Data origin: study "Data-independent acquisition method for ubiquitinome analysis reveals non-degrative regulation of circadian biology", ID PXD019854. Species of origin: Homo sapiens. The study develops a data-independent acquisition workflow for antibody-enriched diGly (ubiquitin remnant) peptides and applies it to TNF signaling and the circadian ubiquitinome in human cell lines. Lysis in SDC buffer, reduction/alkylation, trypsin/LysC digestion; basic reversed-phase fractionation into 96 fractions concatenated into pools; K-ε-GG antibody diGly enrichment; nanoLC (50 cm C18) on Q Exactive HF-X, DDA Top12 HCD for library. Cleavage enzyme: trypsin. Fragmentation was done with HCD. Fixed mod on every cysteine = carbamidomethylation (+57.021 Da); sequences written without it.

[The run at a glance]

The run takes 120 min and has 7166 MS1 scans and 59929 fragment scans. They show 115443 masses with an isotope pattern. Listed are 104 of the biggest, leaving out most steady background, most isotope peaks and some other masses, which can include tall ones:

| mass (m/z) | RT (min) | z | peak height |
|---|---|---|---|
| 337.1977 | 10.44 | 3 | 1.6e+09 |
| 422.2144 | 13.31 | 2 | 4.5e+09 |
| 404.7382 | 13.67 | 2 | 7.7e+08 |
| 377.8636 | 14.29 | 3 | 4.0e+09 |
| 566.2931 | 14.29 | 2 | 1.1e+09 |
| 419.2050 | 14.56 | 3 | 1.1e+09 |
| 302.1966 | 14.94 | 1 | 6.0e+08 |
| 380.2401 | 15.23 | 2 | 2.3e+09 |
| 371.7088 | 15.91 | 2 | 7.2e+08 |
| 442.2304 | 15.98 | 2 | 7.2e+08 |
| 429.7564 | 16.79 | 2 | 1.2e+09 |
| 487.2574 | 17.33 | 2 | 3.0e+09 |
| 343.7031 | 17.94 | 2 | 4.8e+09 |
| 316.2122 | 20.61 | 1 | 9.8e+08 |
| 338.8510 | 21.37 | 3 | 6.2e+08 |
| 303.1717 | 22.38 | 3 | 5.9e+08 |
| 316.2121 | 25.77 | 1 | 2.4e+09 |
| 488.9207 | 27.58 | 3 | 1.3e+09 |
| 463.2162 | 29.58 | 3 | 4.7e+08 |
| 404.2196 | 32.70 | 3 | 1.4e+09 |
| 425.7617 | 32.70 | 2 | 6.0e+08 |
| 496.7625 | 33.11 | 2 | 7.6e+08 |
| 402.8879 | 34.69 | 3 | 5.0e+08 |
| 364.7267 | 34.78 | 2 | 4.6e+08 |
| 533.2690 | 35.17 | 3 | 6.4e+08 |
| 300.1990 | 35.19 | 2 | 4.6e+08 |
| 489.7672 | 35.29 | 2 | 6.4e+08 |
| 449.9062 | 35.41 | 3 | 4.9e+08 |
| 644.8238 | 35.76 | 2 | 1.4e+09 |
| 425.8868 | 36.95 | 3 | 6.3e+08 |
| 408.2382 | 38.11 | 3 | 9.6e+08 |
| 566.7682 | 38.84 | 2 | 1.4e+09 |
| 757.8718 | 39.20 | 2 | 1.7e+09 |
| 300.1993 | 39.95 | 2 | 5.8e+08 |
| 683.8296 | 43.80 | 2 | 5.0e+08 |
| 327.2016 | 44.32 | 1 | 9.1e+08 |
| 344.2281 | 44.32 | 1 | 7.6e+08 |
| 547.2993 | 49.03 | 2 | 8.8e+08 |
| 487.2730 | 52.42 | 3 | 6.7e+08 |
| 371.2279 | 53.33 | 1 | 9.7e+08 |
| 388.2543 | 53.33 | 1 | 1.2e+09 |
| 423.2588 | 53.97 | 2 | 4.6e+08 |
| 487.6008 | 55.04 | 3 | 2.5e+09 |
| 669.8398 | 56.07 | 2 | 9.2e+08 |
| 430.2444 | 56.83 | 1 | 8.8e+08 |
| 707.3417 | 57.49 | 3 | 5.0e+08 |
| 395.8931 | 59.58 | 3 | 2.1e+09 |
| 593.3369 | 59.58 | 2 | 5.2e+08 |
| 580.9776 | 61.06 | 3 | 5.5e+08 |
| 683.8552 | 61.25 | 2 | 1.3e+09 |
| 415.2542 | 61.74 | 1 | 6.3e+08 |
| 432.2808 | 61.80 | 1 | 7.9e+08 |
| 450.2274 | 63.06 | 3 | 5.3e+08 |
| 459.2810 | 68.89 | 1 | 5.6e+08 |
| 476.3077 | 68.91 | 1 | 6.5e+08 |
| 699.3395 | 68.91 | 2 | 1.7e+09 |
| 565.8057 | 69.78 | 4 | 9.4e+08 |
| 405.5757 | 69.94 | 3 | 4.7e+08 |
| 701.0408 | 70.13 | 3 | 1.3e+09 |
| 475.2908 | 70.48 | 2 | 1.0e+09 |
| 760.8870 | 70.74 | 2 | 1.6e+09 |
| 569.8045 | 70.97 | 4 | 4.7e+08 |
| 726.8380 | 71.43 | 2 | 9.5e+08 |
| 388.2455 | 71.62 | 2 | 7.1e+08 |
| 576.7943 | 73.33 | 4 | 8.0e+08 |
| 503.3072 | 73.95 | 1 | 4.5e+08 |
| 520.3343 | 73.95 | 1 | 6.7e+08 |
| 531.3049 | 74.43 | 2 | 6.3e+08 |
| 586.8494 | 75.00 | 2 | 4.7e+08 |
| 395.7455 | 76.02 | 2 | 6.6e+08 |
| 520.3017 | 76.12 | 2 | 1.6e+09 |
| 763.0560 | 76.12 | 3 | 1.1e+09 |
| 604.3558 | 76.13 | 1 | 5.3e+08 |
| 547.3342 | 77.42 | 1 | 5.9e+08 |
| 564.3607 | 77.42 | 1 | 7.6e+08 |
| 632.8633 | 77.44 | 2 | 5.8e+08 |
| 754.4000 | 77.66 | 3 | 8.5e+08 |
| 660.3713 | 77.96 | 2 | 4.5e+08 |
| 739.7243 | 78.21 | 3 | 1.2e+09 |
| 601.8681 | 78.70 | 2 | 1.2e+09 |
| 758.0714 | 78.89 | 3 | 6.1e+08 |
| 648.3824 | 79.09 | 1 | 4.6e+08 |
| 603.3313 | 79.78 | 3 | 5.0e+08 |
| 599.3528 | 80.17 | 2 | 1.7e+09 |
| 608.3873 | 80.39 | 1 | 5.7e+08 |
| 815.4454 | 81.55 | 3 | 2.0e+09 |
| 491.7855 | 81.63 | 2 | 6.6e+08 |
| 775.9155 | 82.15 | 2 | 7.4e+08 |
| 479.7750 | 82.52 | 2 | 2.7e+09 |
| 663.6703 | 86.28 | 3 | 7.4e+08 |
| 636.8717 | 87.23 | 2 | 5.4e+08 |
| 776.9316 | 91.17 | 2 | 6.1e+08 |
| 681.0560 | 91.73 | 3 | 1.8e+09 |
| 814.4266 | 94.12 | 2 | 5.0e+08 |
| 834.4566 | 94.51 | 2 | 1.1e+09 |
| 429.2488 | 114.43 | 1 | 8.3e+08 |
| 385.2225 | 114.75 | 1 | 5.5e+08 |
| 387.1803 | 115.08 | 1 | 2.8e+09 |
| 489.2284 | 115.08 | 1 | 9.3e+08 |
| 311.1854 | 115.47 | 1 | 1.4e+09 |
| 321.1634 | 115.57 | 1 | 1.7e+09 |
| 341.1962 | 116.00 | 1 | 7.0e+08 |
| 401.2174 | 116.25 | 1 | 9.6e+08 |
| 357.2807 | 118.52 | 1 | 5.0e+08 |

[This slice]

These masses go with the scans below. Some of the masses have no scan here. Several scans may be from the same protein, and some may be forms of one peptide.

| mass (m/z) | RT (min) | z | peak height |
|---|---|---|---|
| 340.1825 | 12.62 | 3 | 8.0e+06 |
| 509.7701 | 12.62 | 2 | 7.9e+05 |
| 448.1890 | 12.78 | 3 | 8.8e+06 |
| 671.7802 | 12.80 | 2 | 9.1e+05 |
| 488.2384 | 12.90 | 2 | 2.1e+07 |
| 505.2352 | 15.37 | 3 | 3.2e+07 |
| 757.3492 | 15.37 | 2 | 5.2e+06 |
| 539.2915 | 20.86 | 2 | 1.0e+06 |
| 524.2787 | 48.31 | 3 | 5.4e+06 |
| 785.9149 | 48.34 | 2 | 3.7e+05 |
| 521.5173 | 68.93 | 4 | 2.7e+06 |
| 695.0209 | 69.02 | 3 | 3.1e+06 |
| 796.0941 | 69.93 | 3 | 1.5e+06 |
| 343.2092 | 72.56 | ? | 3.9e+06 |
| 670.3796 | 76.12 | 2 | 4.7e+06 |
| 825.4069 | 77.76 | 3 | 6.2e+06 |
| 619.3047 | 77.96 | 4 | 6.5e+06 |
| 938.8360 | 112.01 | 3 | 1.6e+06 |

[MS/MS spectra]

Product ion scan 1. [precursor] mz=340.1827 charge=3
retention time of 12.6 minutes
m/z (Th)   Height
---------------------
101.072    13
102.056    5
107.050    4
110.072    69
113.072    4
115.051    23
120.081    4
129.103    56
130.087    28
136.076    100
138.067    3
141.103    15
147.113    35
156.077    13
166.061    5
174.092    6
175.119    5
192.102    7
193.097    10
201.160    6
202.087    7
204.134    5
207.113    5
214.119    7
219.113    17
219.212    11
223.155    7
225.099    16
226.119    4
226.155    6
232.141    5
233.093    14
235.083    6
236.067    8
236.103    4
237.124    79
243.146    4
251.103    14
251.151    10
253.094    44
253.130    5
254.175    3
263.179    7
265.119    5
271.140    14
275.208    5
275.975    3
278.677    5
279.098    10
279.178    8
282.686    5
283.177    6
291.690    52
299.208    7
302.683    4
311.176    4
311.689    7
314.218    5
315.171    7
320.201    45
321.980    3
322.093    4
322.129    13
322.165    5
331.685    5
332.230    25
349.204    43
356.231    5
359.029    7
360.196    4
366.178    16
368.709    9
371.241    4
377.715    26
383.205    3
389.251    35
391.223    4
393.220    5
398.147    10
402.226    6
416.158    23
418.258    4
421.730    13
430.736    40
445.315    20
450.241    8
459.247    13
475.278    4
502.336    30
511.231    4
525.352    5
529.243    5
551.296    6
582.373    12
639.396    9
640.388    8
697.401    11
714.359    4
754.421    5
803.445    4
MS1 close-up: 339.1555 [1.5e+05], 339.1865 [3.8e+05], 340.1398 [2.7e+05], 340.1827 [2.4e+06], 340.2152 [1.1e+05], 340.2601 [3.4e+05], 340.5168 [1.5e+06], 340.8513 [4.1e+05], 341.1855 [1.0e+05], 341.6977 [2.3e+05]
Leading candidate: TYDHLK[GG]K
Confidence: 0.99
Fragment matches:
y1	147.11
y2	389.25
y3	502.34
y4	639.40
y4²⁺	320.20
y5	754.42
y5²⁺	377.72
y6²⁺	459.25
b2	265.12
y1-H2O	129.10
y1-NH3	130.09
y2-H2O	371.24
y4-NH3²⁺	311.69
y5-H2O²⁺	368.71
y6-H2O²⁺	450.24
a2	237.12
DHL internal	366.18
YDH internal	416.16
YDHL internal	529.24
H immonium	110.07
Y immonium	136.08

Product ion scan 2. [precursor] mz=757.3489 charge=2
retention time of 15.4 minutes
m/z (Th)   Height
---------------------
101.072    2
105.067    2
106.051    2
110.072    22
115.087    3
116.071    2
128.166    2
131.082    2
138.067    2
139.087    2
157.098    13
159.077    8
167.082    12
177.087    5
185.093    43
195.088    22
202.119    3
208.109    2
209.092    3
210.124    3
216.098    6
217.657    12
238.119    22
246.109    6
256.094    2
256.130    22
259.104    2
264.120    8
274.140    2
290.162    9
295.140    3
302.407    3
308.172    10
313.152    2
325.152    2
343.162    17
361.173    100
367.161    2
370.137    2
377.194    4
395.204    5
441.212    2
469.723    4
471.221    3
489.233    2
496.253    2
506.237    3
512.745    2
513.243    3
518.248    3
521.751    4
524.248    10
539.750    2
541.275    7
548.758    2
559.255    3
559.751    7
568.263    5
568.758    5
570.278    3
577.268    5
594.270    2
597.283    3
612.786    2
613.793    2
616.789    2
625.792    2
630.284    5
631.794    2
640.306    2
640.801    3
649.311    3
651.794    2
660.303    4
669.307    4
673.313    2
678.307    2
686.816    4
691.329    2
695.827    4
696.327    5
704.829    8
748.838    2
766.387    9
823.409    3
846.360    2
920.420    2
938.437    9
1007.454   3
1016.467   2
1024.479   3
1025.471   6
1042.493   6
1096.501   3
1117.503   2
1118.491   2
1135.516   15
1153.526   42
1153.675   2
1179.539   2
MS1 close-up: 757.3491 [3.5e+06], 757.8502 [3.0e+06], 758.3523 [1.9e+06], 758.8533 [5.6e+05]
Leading candidate: HGLSEK[GG]GDSQPSAS
Confidence: 0.99
Fragment matches:
y1	106.05
y2	177.09
y3	264.12
y4	361.17
y5	489.23
y12²⁺	660.30
b2	195.09
b3	308.17
b4	395.20
b5	524.25
b6	766.39
b7	823.41
b8	938.44
b8²⁺	469.72
b9	1025.47
b9²⁺	513.24
b10	1153.53
b10²⁺	577.27
b11²⁺	625.79
b12²⁺	669.31
b13²⁺	704.83
y2-H2O	159.08
y3-H2O	246.11
y4-H2O	343.16
y5-H2O	471.22
y12-NH3²⁺	651.79
b3-H2O	290.16
b4-H2O	377.19
b5-H2O	506.24
b8-H2O	920.42
b9-H2O	1007.45
b10-H2O	1135.52
b10-H2O²⁺	568.26
b10-NH3²⁺	568.76
b11-H2O²⁺	616.79
b13-H2O²⁺	695.83
a5	496.25
prec-NH3²⁺	748.84
PS-CO internal	157.10
PS-H2O internal	167.08
PS internal	185.09
SQ internal	216.10
PSA-H2O internal	238.12
PSA internal	256.13
SQP-H2O internal	295.14
SQP internal	313.15
Q immonium	101.07
H immonium	110.07
b13-H2O²⁺ iso1	696.33

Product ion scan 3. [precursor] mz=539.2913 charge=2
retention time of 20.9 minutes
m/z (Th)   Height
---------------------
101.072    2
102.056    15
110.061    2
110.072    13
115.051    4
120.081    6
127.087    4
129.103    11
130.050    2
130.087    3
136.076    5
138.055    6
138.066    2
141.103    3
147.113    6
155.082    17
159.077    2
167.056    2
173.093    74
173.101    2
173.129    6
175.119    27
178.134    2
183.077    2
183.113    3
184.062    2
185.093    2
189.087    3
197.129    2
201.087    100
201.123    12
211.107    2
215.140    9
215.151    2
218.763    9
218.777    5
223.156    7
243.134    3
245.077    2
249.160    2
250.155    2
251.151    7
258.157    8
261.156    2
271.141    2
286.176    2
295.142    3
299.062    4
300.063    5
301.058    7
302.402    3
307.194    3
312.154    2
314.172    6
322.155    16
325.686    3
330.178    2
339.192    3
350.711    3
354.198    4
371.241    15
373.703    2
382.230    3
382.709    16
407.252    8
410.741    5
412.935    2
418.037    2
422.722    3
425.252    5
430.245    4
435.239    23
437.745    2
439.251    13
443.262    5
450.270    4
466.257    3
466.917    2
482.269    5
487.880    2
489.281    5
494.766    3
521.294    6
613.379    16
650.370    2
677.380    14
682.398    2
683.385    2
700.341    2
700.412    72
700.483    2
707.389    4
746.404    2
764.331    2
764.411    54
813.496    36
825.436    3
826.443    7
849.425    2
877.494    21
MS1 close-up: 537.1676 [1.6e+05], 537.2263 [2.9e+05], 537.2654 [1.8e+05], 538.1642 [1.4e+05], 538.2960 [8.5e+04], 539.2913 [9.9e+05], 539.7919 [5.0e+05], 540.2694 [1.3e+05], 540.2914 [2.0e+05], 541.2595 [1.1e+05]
Leading candidate: AEISK[GG]IM[Oxidation]R
Confidence: 0.99
Fragment matches:
y1	175.12
y2	322.16
y3	435.24
y4	677.38
y4²⁺	339.19
y5	764.41
y5²⁺	382.71
y6	877.49
y6²⁺	439.25
b2	201.09
b3	314.17
y2-CH4SO	258.16
y3-CH4SO	371.24
y4-CH4SO	613.38
y4-CH4SO²⁺	307.19
y5-CH4SO	700.41
y5-H2O	746.40
y5-CH4SO²⁺	350.71
y5-H2O²⁺	373.70
y6-CH4SO	813.50
y6-CH4SO²⁺	407.25
y6-H2O²⁺	430.25
y7-H2O²⁺	494.77
b2-H2O	183.08
a2	173.09
a3	286.18
IS-CO internal	173.13
IS-H2O internal	183.11
IS internal	201.12
EI-CO internal	215.14
EI internal	243.13
SK[GG] internal	330.18
ISK[GG]-H2O internal	425.25
ISK[GG] internal	443.26
E immonium	102.06

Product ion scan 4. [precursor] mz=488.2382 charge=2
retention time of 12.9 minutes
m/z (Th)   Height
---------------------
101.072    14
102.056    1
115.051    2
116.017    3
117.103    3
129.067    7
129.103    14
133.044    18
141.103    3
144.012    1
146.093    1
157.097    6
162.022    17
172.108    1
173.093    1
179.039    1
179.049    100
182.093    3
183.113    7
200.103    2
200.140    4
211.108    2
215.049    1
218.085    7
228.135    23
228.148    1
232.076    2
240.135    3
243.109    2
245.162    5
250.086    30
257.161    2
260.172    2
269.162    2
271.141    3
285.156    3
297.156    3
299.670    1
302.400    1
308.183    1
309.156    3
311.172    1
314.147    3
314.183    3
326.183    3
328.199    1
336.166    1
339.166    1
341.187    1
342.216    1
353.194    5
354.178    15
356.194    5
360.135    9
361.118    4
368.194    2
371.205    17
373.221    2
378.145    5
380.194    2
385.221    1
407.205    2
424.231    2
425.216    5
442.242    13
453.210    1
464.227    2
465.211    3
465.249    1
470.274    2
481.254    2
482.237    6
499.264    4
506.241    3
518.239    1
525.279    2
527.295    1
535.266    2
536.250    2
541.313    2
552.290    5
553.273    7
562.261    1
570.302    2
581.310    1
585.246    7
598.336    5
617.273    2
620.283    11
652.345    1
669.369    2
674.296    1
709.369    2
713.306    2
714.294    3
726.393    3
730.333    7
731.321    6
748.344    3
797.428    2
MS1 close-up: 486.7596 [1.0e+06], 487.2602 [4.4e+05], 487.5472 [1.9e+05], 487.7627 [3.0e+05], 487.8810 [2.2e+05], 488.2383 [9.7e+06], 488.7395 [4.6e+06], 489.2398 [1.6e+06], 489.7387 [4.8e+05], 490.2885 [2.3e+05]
Leading candidate: AGVQK[GG]QAC
Confidence: 0.99
Fragment matches:
y1	179.05
y2	250.09
y3	378.15
y4	620.28
y5	748.34
b2	129.07
b3	228.14
b4	356.19
b5	598.34
b5²⁺	299.67
b6	726.39
b7	797.43
y2-H2O	232.08
y3-H2O	360.14
y3-NH3	361.12
y5-NH3	731.32
b4-NH3	339.17
b5-NH3	581.31
b6-NH3	709.37
a2	101.07
a3	200.14
a4	328.20
GV-CO internal	129.10
GV internal	157.10
QA-CO internal	172.11
QA internal	200.10
GVQ internal	285.16
QK[GG] internal	371.21
K[GG]QA internal	442.24
VQK[GG] internal	470.27
QK[GG]Q internal	499.26
GVQK[GG] internal	527.30
QK[GG]QA internal	570.30
C(cam) immonium	133.04

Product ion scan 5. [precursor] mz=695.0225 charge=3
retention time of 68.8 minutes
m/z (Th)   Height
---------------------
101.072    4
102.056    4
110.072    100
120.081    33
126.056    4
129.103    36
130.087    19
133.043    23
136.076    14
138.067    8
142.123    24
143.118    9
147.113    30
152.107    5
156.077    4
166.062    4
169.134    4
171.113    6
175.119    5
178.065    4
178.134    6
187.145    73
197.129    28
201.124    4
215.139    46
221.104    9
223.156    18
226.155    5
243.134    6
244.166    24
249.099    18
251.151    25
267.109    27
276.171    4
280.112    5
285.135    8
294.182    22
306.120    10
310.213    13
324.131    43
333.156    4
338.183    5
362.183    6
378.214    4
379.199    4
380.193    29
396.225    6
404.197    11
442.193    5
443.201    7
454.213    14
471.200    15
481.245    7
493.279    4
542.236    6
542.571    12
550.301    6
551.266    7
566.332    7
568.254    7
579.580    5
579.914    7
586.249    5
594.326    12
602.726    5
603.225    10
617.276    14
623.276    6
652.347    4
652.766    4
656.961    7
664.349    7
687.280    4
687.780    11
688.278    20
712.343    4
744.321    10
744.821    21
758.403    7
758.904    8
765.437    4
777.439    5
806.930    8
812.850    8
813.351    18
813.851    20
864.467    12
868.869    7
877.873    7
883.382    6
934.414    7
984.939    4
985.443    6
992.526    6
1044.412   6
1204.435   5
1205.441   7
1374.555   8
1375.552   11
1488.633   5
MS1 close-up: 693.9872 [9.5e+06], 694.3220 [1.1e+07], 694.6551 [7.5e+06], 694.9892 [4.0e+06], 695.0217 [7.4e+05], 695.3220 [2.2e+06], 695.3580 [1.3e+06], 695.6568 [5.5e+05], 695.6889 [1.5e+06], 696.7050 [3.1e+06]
Leading candidate: DAHFPPPSK[GG]QSLLFCPK
Confidence: 0.99
Fragment matches:
y1	147.11
y2	244.17
y3	404.20
y4	551.27
y5	664.35
y6	777.44
y7	864.47
y8	992.53
y12²⁺	758.40
y13²⁺	806.93
b3	324.13
b4	471.20
b5	568.25
b6²⁺	333.16
y1-H2O	129.10
y1-NH3	130.09
y2-H2O	226.16
y10-H2O²⁺	652.35
b3-H2O	306.12
PPPS internal	379.20
Q immonium	101.07
H immonium	110.07
F immonium	120.08
C(cam) immonium	133.04
y12²⁺ iso1	758.90
Probable second peptide in the scan: ITLEHLGICCHEYCFK, 3+, precursor 693.99. Ions: b2 215.14, y2 294.18, y3 454.21, b5 594.33, y4 617.28, y6 883.38

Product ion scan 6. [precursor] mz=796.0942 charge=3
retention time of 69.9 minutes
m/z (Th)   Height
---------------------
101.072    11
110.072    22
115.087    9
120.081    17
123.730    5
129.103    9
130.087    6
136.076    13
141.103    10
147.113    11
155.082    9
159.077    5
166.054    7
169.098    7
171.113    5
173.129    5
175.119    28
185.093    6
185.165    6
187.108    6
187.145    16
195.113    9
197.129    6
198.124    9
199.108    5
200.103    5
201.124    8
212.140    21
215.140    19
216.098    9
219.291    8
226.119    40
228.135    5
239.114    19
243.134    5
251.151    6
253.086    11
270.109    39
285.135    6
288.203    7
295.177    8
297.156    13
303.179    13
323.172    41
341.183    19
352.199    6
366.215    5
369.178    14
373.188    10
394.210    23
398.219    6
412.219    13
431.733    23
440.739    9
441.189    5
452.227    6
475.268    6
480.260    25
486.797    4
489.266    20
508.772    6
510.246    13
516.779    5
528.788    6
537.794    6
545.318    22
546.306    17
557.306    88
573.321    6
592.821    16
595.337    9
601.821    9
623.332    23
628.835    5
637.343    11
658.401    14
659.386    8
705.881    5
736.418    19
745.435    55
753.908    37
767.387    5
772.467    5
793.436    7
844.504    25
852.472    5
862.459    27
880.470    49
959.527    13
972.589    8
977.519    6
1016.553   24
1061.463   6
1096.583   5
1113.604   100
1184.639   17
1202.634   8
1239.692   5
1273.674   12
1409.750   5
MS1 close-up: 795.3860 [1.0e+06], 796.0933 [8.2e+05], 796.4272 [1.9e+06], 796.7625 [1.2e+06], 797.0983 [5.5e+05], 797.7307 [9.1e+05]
Leading candidate: unassigned

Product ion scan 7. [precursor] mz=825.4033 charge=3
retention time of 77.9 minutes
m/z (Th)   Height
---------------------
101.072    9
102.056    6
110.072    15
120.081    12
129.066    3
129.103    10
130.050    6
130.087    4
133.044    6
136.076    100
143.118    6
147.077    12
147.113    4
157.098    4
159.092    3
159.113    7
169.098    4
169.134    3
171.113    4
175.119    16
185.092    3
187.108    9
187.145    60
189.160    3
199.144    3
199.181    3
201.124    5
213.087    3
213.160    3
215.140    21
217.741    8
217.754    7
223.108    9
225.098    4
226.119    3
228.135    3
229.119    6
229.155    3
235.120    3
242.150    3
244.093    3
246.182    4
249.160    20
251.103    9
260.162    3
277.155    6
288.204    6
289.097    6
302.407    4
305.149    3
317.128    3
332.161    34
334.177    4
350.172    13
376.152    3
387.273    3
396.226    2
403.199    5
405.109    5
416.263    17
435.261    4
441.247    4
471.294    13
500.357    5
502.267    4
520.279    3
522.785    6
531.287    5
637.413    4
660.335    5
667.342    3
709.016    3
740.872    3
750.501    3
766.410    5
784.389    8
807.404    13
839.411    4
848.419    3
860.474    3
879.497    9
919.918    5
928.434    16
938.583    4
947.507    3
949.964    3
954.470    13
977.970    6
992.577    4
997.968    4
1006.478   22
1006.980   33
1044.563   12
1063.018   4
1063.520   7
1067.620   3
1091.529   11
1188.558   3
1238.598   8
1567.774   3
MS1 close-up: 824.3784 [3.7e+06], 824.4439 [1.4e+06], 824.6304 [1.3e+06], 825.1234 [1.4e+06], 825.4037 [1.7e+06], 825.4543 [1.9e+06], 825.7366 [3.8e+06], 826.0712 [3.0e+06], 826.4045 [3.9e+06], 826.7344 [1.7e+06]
Leading candidate: VSYIGVCQSK[GG]FHFFEDQLR
Confidence: 0.99
Fragment matches:
y1	175.12
y2	288.20
y3	416.26
y4	531.29
y5	660.34
y6	807.40
y7	954.47
y8	1091.53
y9	1238.60
y10²⁺	740.87
y11	1567.77
y11²⁺	784.39
y12²⁺	848.42
y13²⁺	928.43
y14²⁺	977.97
y15²⁺	1006.48
y16²⁺	1063.02
y16³⁺	709.02
b2	187.11
b3	350.17
b5	520.28
y12-H2O²⁺	839.41
y13-NH3²⁺	919.92
y15-NH3²⁺	997.97
b2-H2O	169.10
b3-H2O	332.16
b5-H2O	502.27
a2	159.11
GV-CO internal	129.10
IG-CO internal	143.12
GV internal	157.10
IG internal	171.11
SY-CO internal	223.11
QL internal	242.15
DQ internal	244.09
YI-CO internal	249.16
SY internal	251.10
YI internal	277.16
CQ internal	289.10
GVC internal	317.13
YIG internal	334.18
Q immonium	101.07
E immonium	102.06
H immonium	110.07
F immonium	120.08
C(cam) immonium	133.04
Y immonium	136.08
y15²⁺ iso1	1006.98
y16²⁺ iso1	1063.52

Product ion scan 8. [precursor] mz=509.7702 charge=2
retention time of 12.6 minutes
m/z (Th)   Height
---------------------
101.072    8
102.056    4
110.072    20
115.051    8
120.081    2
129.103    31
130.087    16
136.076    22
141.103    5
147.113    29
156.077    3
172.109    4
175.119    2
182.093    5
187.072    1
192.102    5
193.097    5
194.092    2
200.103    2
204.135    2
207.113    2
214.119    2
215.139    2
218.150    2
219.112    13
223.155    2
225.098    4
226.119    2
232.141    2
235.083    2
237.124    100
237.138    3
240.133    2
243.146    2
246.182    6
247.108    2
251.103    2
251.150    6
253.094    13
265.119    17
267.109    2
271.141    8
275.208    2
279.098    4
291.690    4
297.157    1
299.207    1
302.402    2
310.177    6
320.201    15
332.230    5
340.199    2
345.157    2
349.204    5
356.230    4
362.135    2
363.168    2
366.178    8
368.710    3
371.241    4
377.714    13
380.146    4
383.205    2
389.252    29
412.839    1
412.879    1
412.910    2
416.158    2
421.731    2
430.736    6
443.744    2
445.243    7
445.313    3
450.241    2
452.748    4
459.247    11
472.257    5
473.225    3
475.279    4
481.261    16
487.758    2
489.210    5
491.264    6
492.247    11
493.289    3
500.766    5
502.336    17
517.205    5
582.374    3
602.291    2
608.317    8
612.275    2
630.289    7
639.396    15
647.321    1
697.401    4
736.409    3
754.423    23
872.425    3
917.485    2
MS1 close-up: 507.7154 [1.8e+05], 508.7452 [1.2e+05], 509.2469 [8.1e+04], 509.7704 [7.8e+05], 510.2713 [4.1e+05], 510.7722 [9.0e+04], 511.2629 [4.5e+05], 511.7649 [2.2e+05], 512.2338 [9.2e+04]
Same neutral mass as scan 1, in a different charge state and at about the same time. Recurring here: scan 1's y1, y2, y3, y4, y4²⁺, y5, y5²⁺ and y6²⁺.
Leading candidate: TYDHLK[GG]K
Confidence: 0.99
Fragment matches:
y1	147.11
y2	389.25
y3	502.34
y4	639.40
y4²⁺	320.20
y5	754.42
y5²⁺	377.71
y6	917.49
y6²⁺	459.25
b2	265.12
b3	380.15
b4	517.21
b5	630.29
b6	872.43
y1-H2O	129.10
y1-NH3	130.09
y2-H2O	371.24
y5-H2O	736.41
y5-H2O²⁺	368.71
y6-H2O²⁺	450.24
b2-H2O	247.11
b3-H2O	362.14
b5-H2O	612.28
a2	237.12
a4	489.21
a5	602.29
prec-H2O²⁺	500.77
HL-CO internal	223.16
DH-CO internal	225.10
YD-CO internal	251.10
HL internal	251.15
DH internal	253.09
YD internal	279.10
LK[GG] internal	356.23
DHL internal	366.18
YDH internal	416.16
HLK[GG] internal	493.29
DHLK[GG] internal	608.32
H immonium	110.07
Y immonium	136.08

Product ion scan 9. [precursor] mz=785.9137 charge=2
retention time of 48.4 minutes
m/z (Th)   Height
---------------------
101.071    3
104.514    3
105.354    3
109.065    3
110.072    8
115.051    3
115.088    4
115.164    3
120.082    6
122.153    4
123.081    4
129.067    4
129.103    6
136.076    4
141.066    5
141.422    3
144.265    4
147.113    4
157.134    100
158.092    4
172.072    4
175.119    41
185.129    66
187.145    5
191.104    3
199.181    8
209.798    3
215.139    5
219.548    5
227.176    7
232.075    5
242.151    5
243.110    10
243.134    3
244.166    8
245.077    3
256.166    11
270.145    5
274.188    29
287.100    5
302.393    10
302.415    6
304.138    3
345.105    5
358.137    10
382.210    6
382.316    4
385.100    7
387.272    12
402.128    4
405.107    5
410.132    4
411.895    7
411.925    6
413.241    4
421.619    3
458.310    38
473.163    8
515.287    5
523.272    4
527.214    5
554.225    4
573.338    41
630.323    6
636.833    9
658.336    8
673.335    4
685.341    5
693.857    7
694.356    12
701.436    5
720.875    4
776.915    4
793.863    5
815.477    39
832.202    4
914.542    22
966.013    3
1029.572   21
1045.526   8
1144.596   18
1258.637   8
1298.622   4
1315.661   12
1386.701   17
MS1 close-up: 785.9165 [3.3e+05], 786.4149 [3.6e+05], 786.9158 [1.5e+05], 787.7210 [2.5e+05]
Leading candidate: AIAGNDDVK[GG]DAIVR
Confidence: 0.99
Fragment matches:
y1	175.12
y2	274.19
y3	387.27
y4	458.31
y5	573.34
y6	815.48
y7	914.54
y8	1029.57
y8²⁺	515.29
y9	1144.60
y10	1258.64
y11	1315.66
y11²⁺	658.34
y12	1386.70
y12²⁺	693.86
b2	185.13
b3	256.17
y1-NH3	158.09
y11-NH3	1298.62
y12-NH3²⁺	685.34
a2	157.13
prec-H2O²⁺	776.92
AG-CO internal	101.07
AG internal	129.07
GN internal	172.07
IAG internal	242.15
AGN internal	243.11
GND internal	287.10
NDD internal	345.11
AGND internal	358.14
GNDD internal	402.13
y12²⁺ iso1	694.36

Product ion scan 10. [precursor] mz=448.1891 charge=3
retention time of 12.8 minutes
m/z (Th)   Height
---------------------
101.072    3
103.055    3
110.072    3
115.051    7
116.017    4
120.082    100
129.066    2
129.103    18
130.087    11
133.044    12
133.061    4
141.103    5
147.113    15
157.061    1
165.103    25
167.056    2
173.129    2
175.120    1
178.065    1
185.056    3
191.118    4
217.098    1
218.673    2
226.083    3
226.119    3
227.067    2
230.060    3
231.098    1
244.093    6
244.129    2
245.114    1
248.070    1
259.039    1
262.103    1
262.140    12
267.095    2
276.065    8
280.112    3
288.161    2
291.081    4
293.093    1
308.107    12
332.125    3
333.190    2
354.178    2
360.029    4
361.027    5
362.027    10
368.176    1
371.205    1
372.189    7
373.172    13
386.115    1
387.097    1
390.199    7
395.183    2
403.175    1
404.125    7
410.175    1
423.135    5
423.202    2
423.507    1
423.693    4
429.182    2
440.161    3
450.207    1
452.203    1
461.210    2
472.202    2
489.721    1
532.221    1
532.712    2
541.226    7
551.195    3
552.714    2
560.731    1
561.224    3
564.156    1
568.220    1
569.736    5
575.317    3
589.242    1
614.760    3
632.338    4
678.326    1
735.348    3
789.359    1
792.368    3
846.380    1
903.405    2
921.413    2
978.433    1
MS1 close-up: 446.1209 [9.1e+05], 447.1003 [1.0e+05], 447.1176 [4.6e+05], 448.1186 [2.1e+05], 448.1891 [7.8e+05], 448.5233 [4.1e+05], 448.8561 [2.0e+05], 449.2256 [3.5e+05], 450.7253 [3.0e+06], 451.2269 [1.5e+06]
Leading candidate: FCDQCK[GG]QDK
Confidence: 0.99
Fragment matches:
y1	147.11
y2	262.14
y3	390.20
y4	632.34
y5	792.37
b2	308.11
b3	423.14
b4	551.20
y1-H2O	129.10
y1-NH3	130.09
y2-H2O	244.13
y2-NH3	245.11
y3-H2O	372.19
y3-NH3	373.17
y6-NH3	903.41
y6-NH3²⁺	452.20
y8-H2O²⁺	589.24
a2	280.11
DQ internal	244.09
CD-CO internal	248.07
CD internal	276.07
K[GG]Q internal	371.21
CK[GG] internal	403.18
CDQ internal	404.13
CDQC internal	564.16
Q immonium	101.07
F immonium	120.08
C(cam) immonium	133.04

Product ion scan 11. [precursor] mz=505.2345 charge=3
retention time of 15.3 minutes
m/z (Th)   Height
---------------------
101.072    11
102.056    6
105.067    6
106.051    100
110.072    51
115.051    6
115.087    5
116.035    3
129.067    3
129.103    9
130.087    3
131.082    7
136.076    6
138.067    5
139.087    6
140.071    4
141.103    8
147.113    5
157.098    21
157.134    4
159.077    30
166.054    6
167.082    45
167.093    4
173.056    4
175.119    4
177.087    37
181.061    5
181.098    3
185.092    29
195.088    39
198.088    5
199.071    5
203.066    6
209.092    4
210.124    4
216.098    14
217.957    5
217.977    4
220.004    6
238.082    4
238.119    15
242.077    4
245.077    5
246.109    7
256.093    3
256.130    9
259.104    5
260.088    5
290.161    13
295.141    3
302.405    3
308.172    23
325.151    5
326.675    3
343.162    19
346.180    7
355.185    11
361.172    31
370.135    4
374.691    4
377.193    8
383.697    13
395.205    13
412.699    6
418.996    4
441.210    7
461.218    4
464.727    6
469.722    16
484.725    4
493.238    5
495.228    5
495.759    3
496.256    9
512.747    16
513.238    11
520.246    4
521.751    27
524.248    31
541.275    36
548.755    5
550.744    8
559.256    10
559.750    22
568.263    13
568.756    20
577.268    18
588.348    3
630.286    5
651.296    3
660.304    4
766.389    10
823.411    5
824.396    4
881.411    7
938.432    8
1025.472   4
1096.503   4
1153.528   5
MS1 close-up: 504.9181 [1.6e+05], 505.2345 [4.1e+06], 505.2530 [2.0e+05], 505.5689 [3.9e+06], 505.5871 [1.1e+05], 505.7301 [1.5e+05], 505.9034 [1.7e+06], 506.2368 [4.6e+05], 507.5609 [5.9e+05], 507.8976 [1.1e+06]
The same neutral mass as scan 2, in a different charge state and at about the same time. The peaks in common include scan 2's b9, b9²⁺, b10, b10²⁺, y1, y2, y4 and y12²⁺.
Leading candidate: HGLSEK[GG]GDSQPSAS
Confidence: 0.99
Fragment matches:
y1	106.05
y2	177.09
y4	361.17
y12²⁺	660.30
b2	195.09
b3	308.17
b4	395.21
b5	524.25
b6	766.39
b6²⁺	383.70
b7	823.41
b8	938.43
b8²⁺	469.72
b9	1025.47
b9²⁺	513.24
b10	1153.53
b10²⁺	577.27
y2-H2O	159.08
y3-H2O	246.11
y4-H2O	343.16
y12-H2O²⁺	651.30
b3-H2O	290.16
b4-H2O	377.19
b6-H2O²⁺	374.69
b10-H2O²⁺	568.26
b10-NH3²⁺	568.76
a2	167.09
a5	496.26
PS-CO internal	157.10
PS-H2O internal	167.08
GD internal	173.06
PS internal	185.09
SQ-H2O internal	198.09
DS internal	203.07
SQ internal	216.10
PSA-H2O internal	238.12
GDS-H2O internal	242.08
PSA internal	256.13
GDS internal	260.09
Q immonium	101.07
E immonium	102.06
H immonium	110.07

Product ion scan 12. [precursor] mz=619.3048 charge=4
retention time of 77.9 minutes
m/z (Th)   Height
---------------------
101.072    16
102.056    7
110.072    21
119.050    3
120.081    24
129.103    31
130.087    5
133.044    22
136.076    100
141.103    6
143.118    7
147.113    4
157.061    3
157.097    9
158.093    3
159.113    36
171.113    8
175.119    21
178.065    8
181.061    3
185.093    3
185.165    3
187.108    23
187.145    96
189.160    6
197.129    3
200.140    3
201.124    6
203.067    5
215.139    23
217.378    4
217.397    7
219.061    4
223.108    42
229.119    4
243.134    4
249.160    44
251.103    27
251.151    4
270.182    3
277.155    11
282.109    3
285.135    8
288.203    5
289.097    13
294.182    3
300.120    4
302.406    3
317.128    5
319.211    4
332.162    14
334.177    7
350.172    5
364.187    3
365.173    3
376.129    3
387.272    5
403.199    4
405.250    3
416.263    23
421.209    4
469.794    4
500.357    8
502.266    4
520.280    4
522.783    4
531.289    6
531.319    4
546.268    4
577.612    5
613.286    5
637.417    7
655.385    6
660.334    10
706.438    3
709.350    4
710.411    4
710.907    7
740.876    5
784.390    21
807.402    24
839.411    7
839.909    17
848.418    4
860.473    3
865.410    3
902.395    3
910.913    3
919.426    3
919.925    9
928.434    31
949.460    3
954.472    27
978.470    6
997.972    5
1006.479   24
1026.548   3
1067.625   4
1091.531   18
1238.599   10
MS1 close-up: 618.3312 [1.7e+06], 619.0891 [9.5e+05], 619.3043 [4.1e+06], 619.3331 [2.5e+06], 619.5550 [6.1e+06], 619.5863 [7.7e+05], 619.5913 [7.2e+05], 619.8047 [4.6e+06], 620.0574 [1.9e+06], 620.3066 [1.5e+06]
The same neutral mass as scan 7, at another charge and at about the same time. The peaks in common include that scan's y7, y8, y9, y10²⁺, y11²⁺, y12²⁺, y13²⁺ and y15²⁺.
Leading candidate: VSYIGVCQSK[GG]FHFFEDQLR
Confidence: 0.99
Fragment matches:
y1	175.12
y2	288.20
y3	416.26
y4	531.29
y5	660.33
y6	807.40
y7	954.47
y8	1091.53
y8²⁺	546.27
y9	1238.60
y10²⁺	740.88
y11²⁺	784.39
y12²⁺	848.42
y13²⁺	928.43
y15²⁺	1006.48
b2	187.11
b3	350.17
b5	520.28
y1-NH3	158.09
y12-H2O²⁺	839.41
y12-NH3²⁺	839.91
y13-H2O²⁺	919.43
y13-NH3²⁺	919.93
y15-NH3²⁺	997.97
b3-H2O	332.16
b5-H2O	502.27
a2	159.11
GV-CO internal	129.10
IG-CO internal	143.12
GV internal	157.10
IG internal	171.11
SY-CO internal	223.11
YI-CO internal	249.16
SY internal	251.10
IGV internal	270.18
YI internal	277.16
FH internal	285.14
CQ internal	289.10
GVC internal	317.13
YIG internal	334.18
SYI internal	364.19
CQS internal	376.13
SYIG internal	421.21
Q immonium	101.07
E immonium	102.06
H immonium	110.07
F immonium	120.08
C(cam) immonium	133.04
Y immonium	136.08

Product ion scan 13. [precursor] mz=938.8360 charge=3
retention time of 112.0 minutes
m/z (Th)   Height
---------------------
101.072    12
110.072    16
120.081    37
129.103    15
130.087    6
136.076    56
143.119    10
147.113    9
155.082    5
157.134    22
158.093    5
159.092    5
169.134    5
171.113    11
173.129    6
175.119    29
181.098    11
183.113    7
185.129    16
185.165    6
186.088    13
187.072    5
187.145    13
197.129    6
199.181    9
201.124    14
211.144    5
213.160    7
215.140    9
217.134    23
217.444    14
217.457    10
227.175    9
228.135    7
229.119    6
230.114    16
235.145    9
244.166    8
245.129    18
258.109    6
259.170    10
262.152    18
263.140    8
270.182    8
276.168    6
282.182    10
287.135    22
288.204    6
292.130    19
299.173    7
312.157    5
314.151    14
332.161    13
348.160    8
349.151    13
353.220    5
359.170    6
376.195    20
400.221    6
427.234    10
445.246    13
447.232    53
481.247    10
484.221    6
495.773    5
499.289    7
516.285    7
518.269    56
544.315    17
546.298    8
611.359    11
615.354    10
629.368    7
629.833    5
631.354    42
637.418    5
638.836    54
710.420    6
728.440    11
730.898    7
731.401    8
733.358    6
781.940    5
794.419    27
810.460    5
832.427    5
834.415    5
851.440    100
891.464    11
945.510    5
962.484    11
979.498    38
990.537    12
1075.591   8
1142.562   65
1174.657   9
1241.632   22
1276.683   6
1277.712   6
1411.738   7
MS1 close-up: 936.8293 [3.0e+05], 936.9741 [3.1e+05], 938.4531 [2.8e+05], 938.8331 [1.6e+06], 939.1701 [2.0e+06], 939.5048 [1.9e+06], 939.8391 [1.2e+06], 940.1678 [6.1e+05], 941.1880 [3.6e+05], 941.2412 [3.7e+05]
Leading candidate: ALPFSLVSM[Oxidation]LVTQGLVYQGYLAANSR
Confidence: 0.99
Fragment matches:
y1	175.12
y2	262.15
y3	376.20
y4	447.23
y5	518.27
y6	631.35
y7	794.42
y8	851.44
y9	979.50
y10	1142.56
y11	1241.63
y13	1411.74
b2	185.13
b3	282.18
b5	516.29
b6	629.37
b7	728.44
b10	1075.59
b11	1174.66
y1-NH3	158.09
y3-NH3	359.17
y8-NH3	834.42
y9-H2O²⁺	481.25
b6-H2O	611.36
b7-H2O	710.42
a2	157.13
GL-CO internal	143.12
GL internal	171.11
SL-CO internal	173.13
SL-H2O internal	183.11
LV-CO internal	185.17
QG internal	186.09
SL internal	201.12
LP internal	211.14
LV internal	213.16
PF-CO internal	217.13
TQ internal	230.11
VY-CO internal	235.15
PF internal	245.13
VY internal	263.14
GLV internal	270.18
TQG internal	287.14
YQ internal	292.13
QGL internal	299.17
PFS-H2O internal	314.15
PFS internal	332.16
SM[Oxidation]L internal	348.16
YQG internal	349.15
TQGL internal	400.22
LPFS internal	445.25
PFSLV internal	544.32
Q immonium	101.07
F immonium	120.08
Y immonium	136.08

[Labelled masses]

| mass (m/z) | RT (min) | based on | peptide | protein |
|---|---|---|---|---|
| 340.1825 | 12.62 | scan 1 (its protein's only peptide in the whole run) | TYDHLK[GG]K | TADA2A (rests on one peptide) |
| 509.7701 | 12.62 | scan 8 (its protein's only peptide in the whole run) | TYDHLK[GG]K | TADA2A (rests on one peptide) |
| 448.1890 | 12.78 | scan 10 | FCDQCK[GG]QDK | ARMC6 |
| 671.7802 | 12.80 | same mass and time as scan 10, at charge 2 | FCDQCK[GG]QDK | ARMC6 |
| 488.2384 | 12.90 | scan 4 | AGVQK[GG]QAC | ARMC6 |
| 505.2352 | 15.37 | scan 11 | HGLSEK[GG]GDSQPSAS | OCIAD2 |
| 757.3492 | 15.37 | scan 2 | HGLSEK[GG]GDSQPSAS | OCIAD2 |
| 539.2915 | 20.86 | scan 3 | AEISK[GG]IM[Oxidation]R | OCIAD2 |
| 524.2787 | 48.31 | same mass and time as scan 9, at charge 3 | AIAGNDDVK[GG]DAIVR | ARMC6 |
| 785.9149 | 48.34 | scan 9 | AIAGNDDVK[GG]DAIVR | ARMC6 |
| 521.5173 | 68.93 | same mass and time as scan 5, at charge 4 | DAHFPPPSK[GG]QSLLFCPK | OCIAD2 |
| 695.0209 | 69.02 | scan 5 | DAHFPPPSK[GG]QSLLFCPK | OCIAD2 |
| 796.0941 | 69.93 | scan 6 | unassigned | - |
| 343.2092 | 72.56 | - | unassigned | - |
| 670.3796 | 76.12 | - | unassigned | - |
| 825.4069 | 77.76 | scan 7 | VSYIGVCQSK[GG]FHFFEDQLR | OCIAD2 |
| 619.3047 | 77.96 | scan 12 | VSYIGVCQSK[GG]FHFFEDQLR | OCIAD2 |
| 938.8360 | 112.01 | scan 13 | ALPFSLVSM[Oxidation]LVTQGLVYQGYLAANSR | OCIAD2 |

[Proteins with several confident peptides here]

- Scans 2, 3, 5, 7, 11, 12 and 13: 5 peptides of OCIA domain-containing protein 2 (OCIAD2, Q56VL3). These scans cover residues 13-29, 37-44, 55-80, 100-118 and 141-154 of its 154 residues.
- Scans 4, 9 and 10: 3 peptides of Armadillo repeat-containing protein 6 (ARMC6, Q6NXE6). These scans cover residues 117-125, 353-366 and 428-435 of its 501 residues.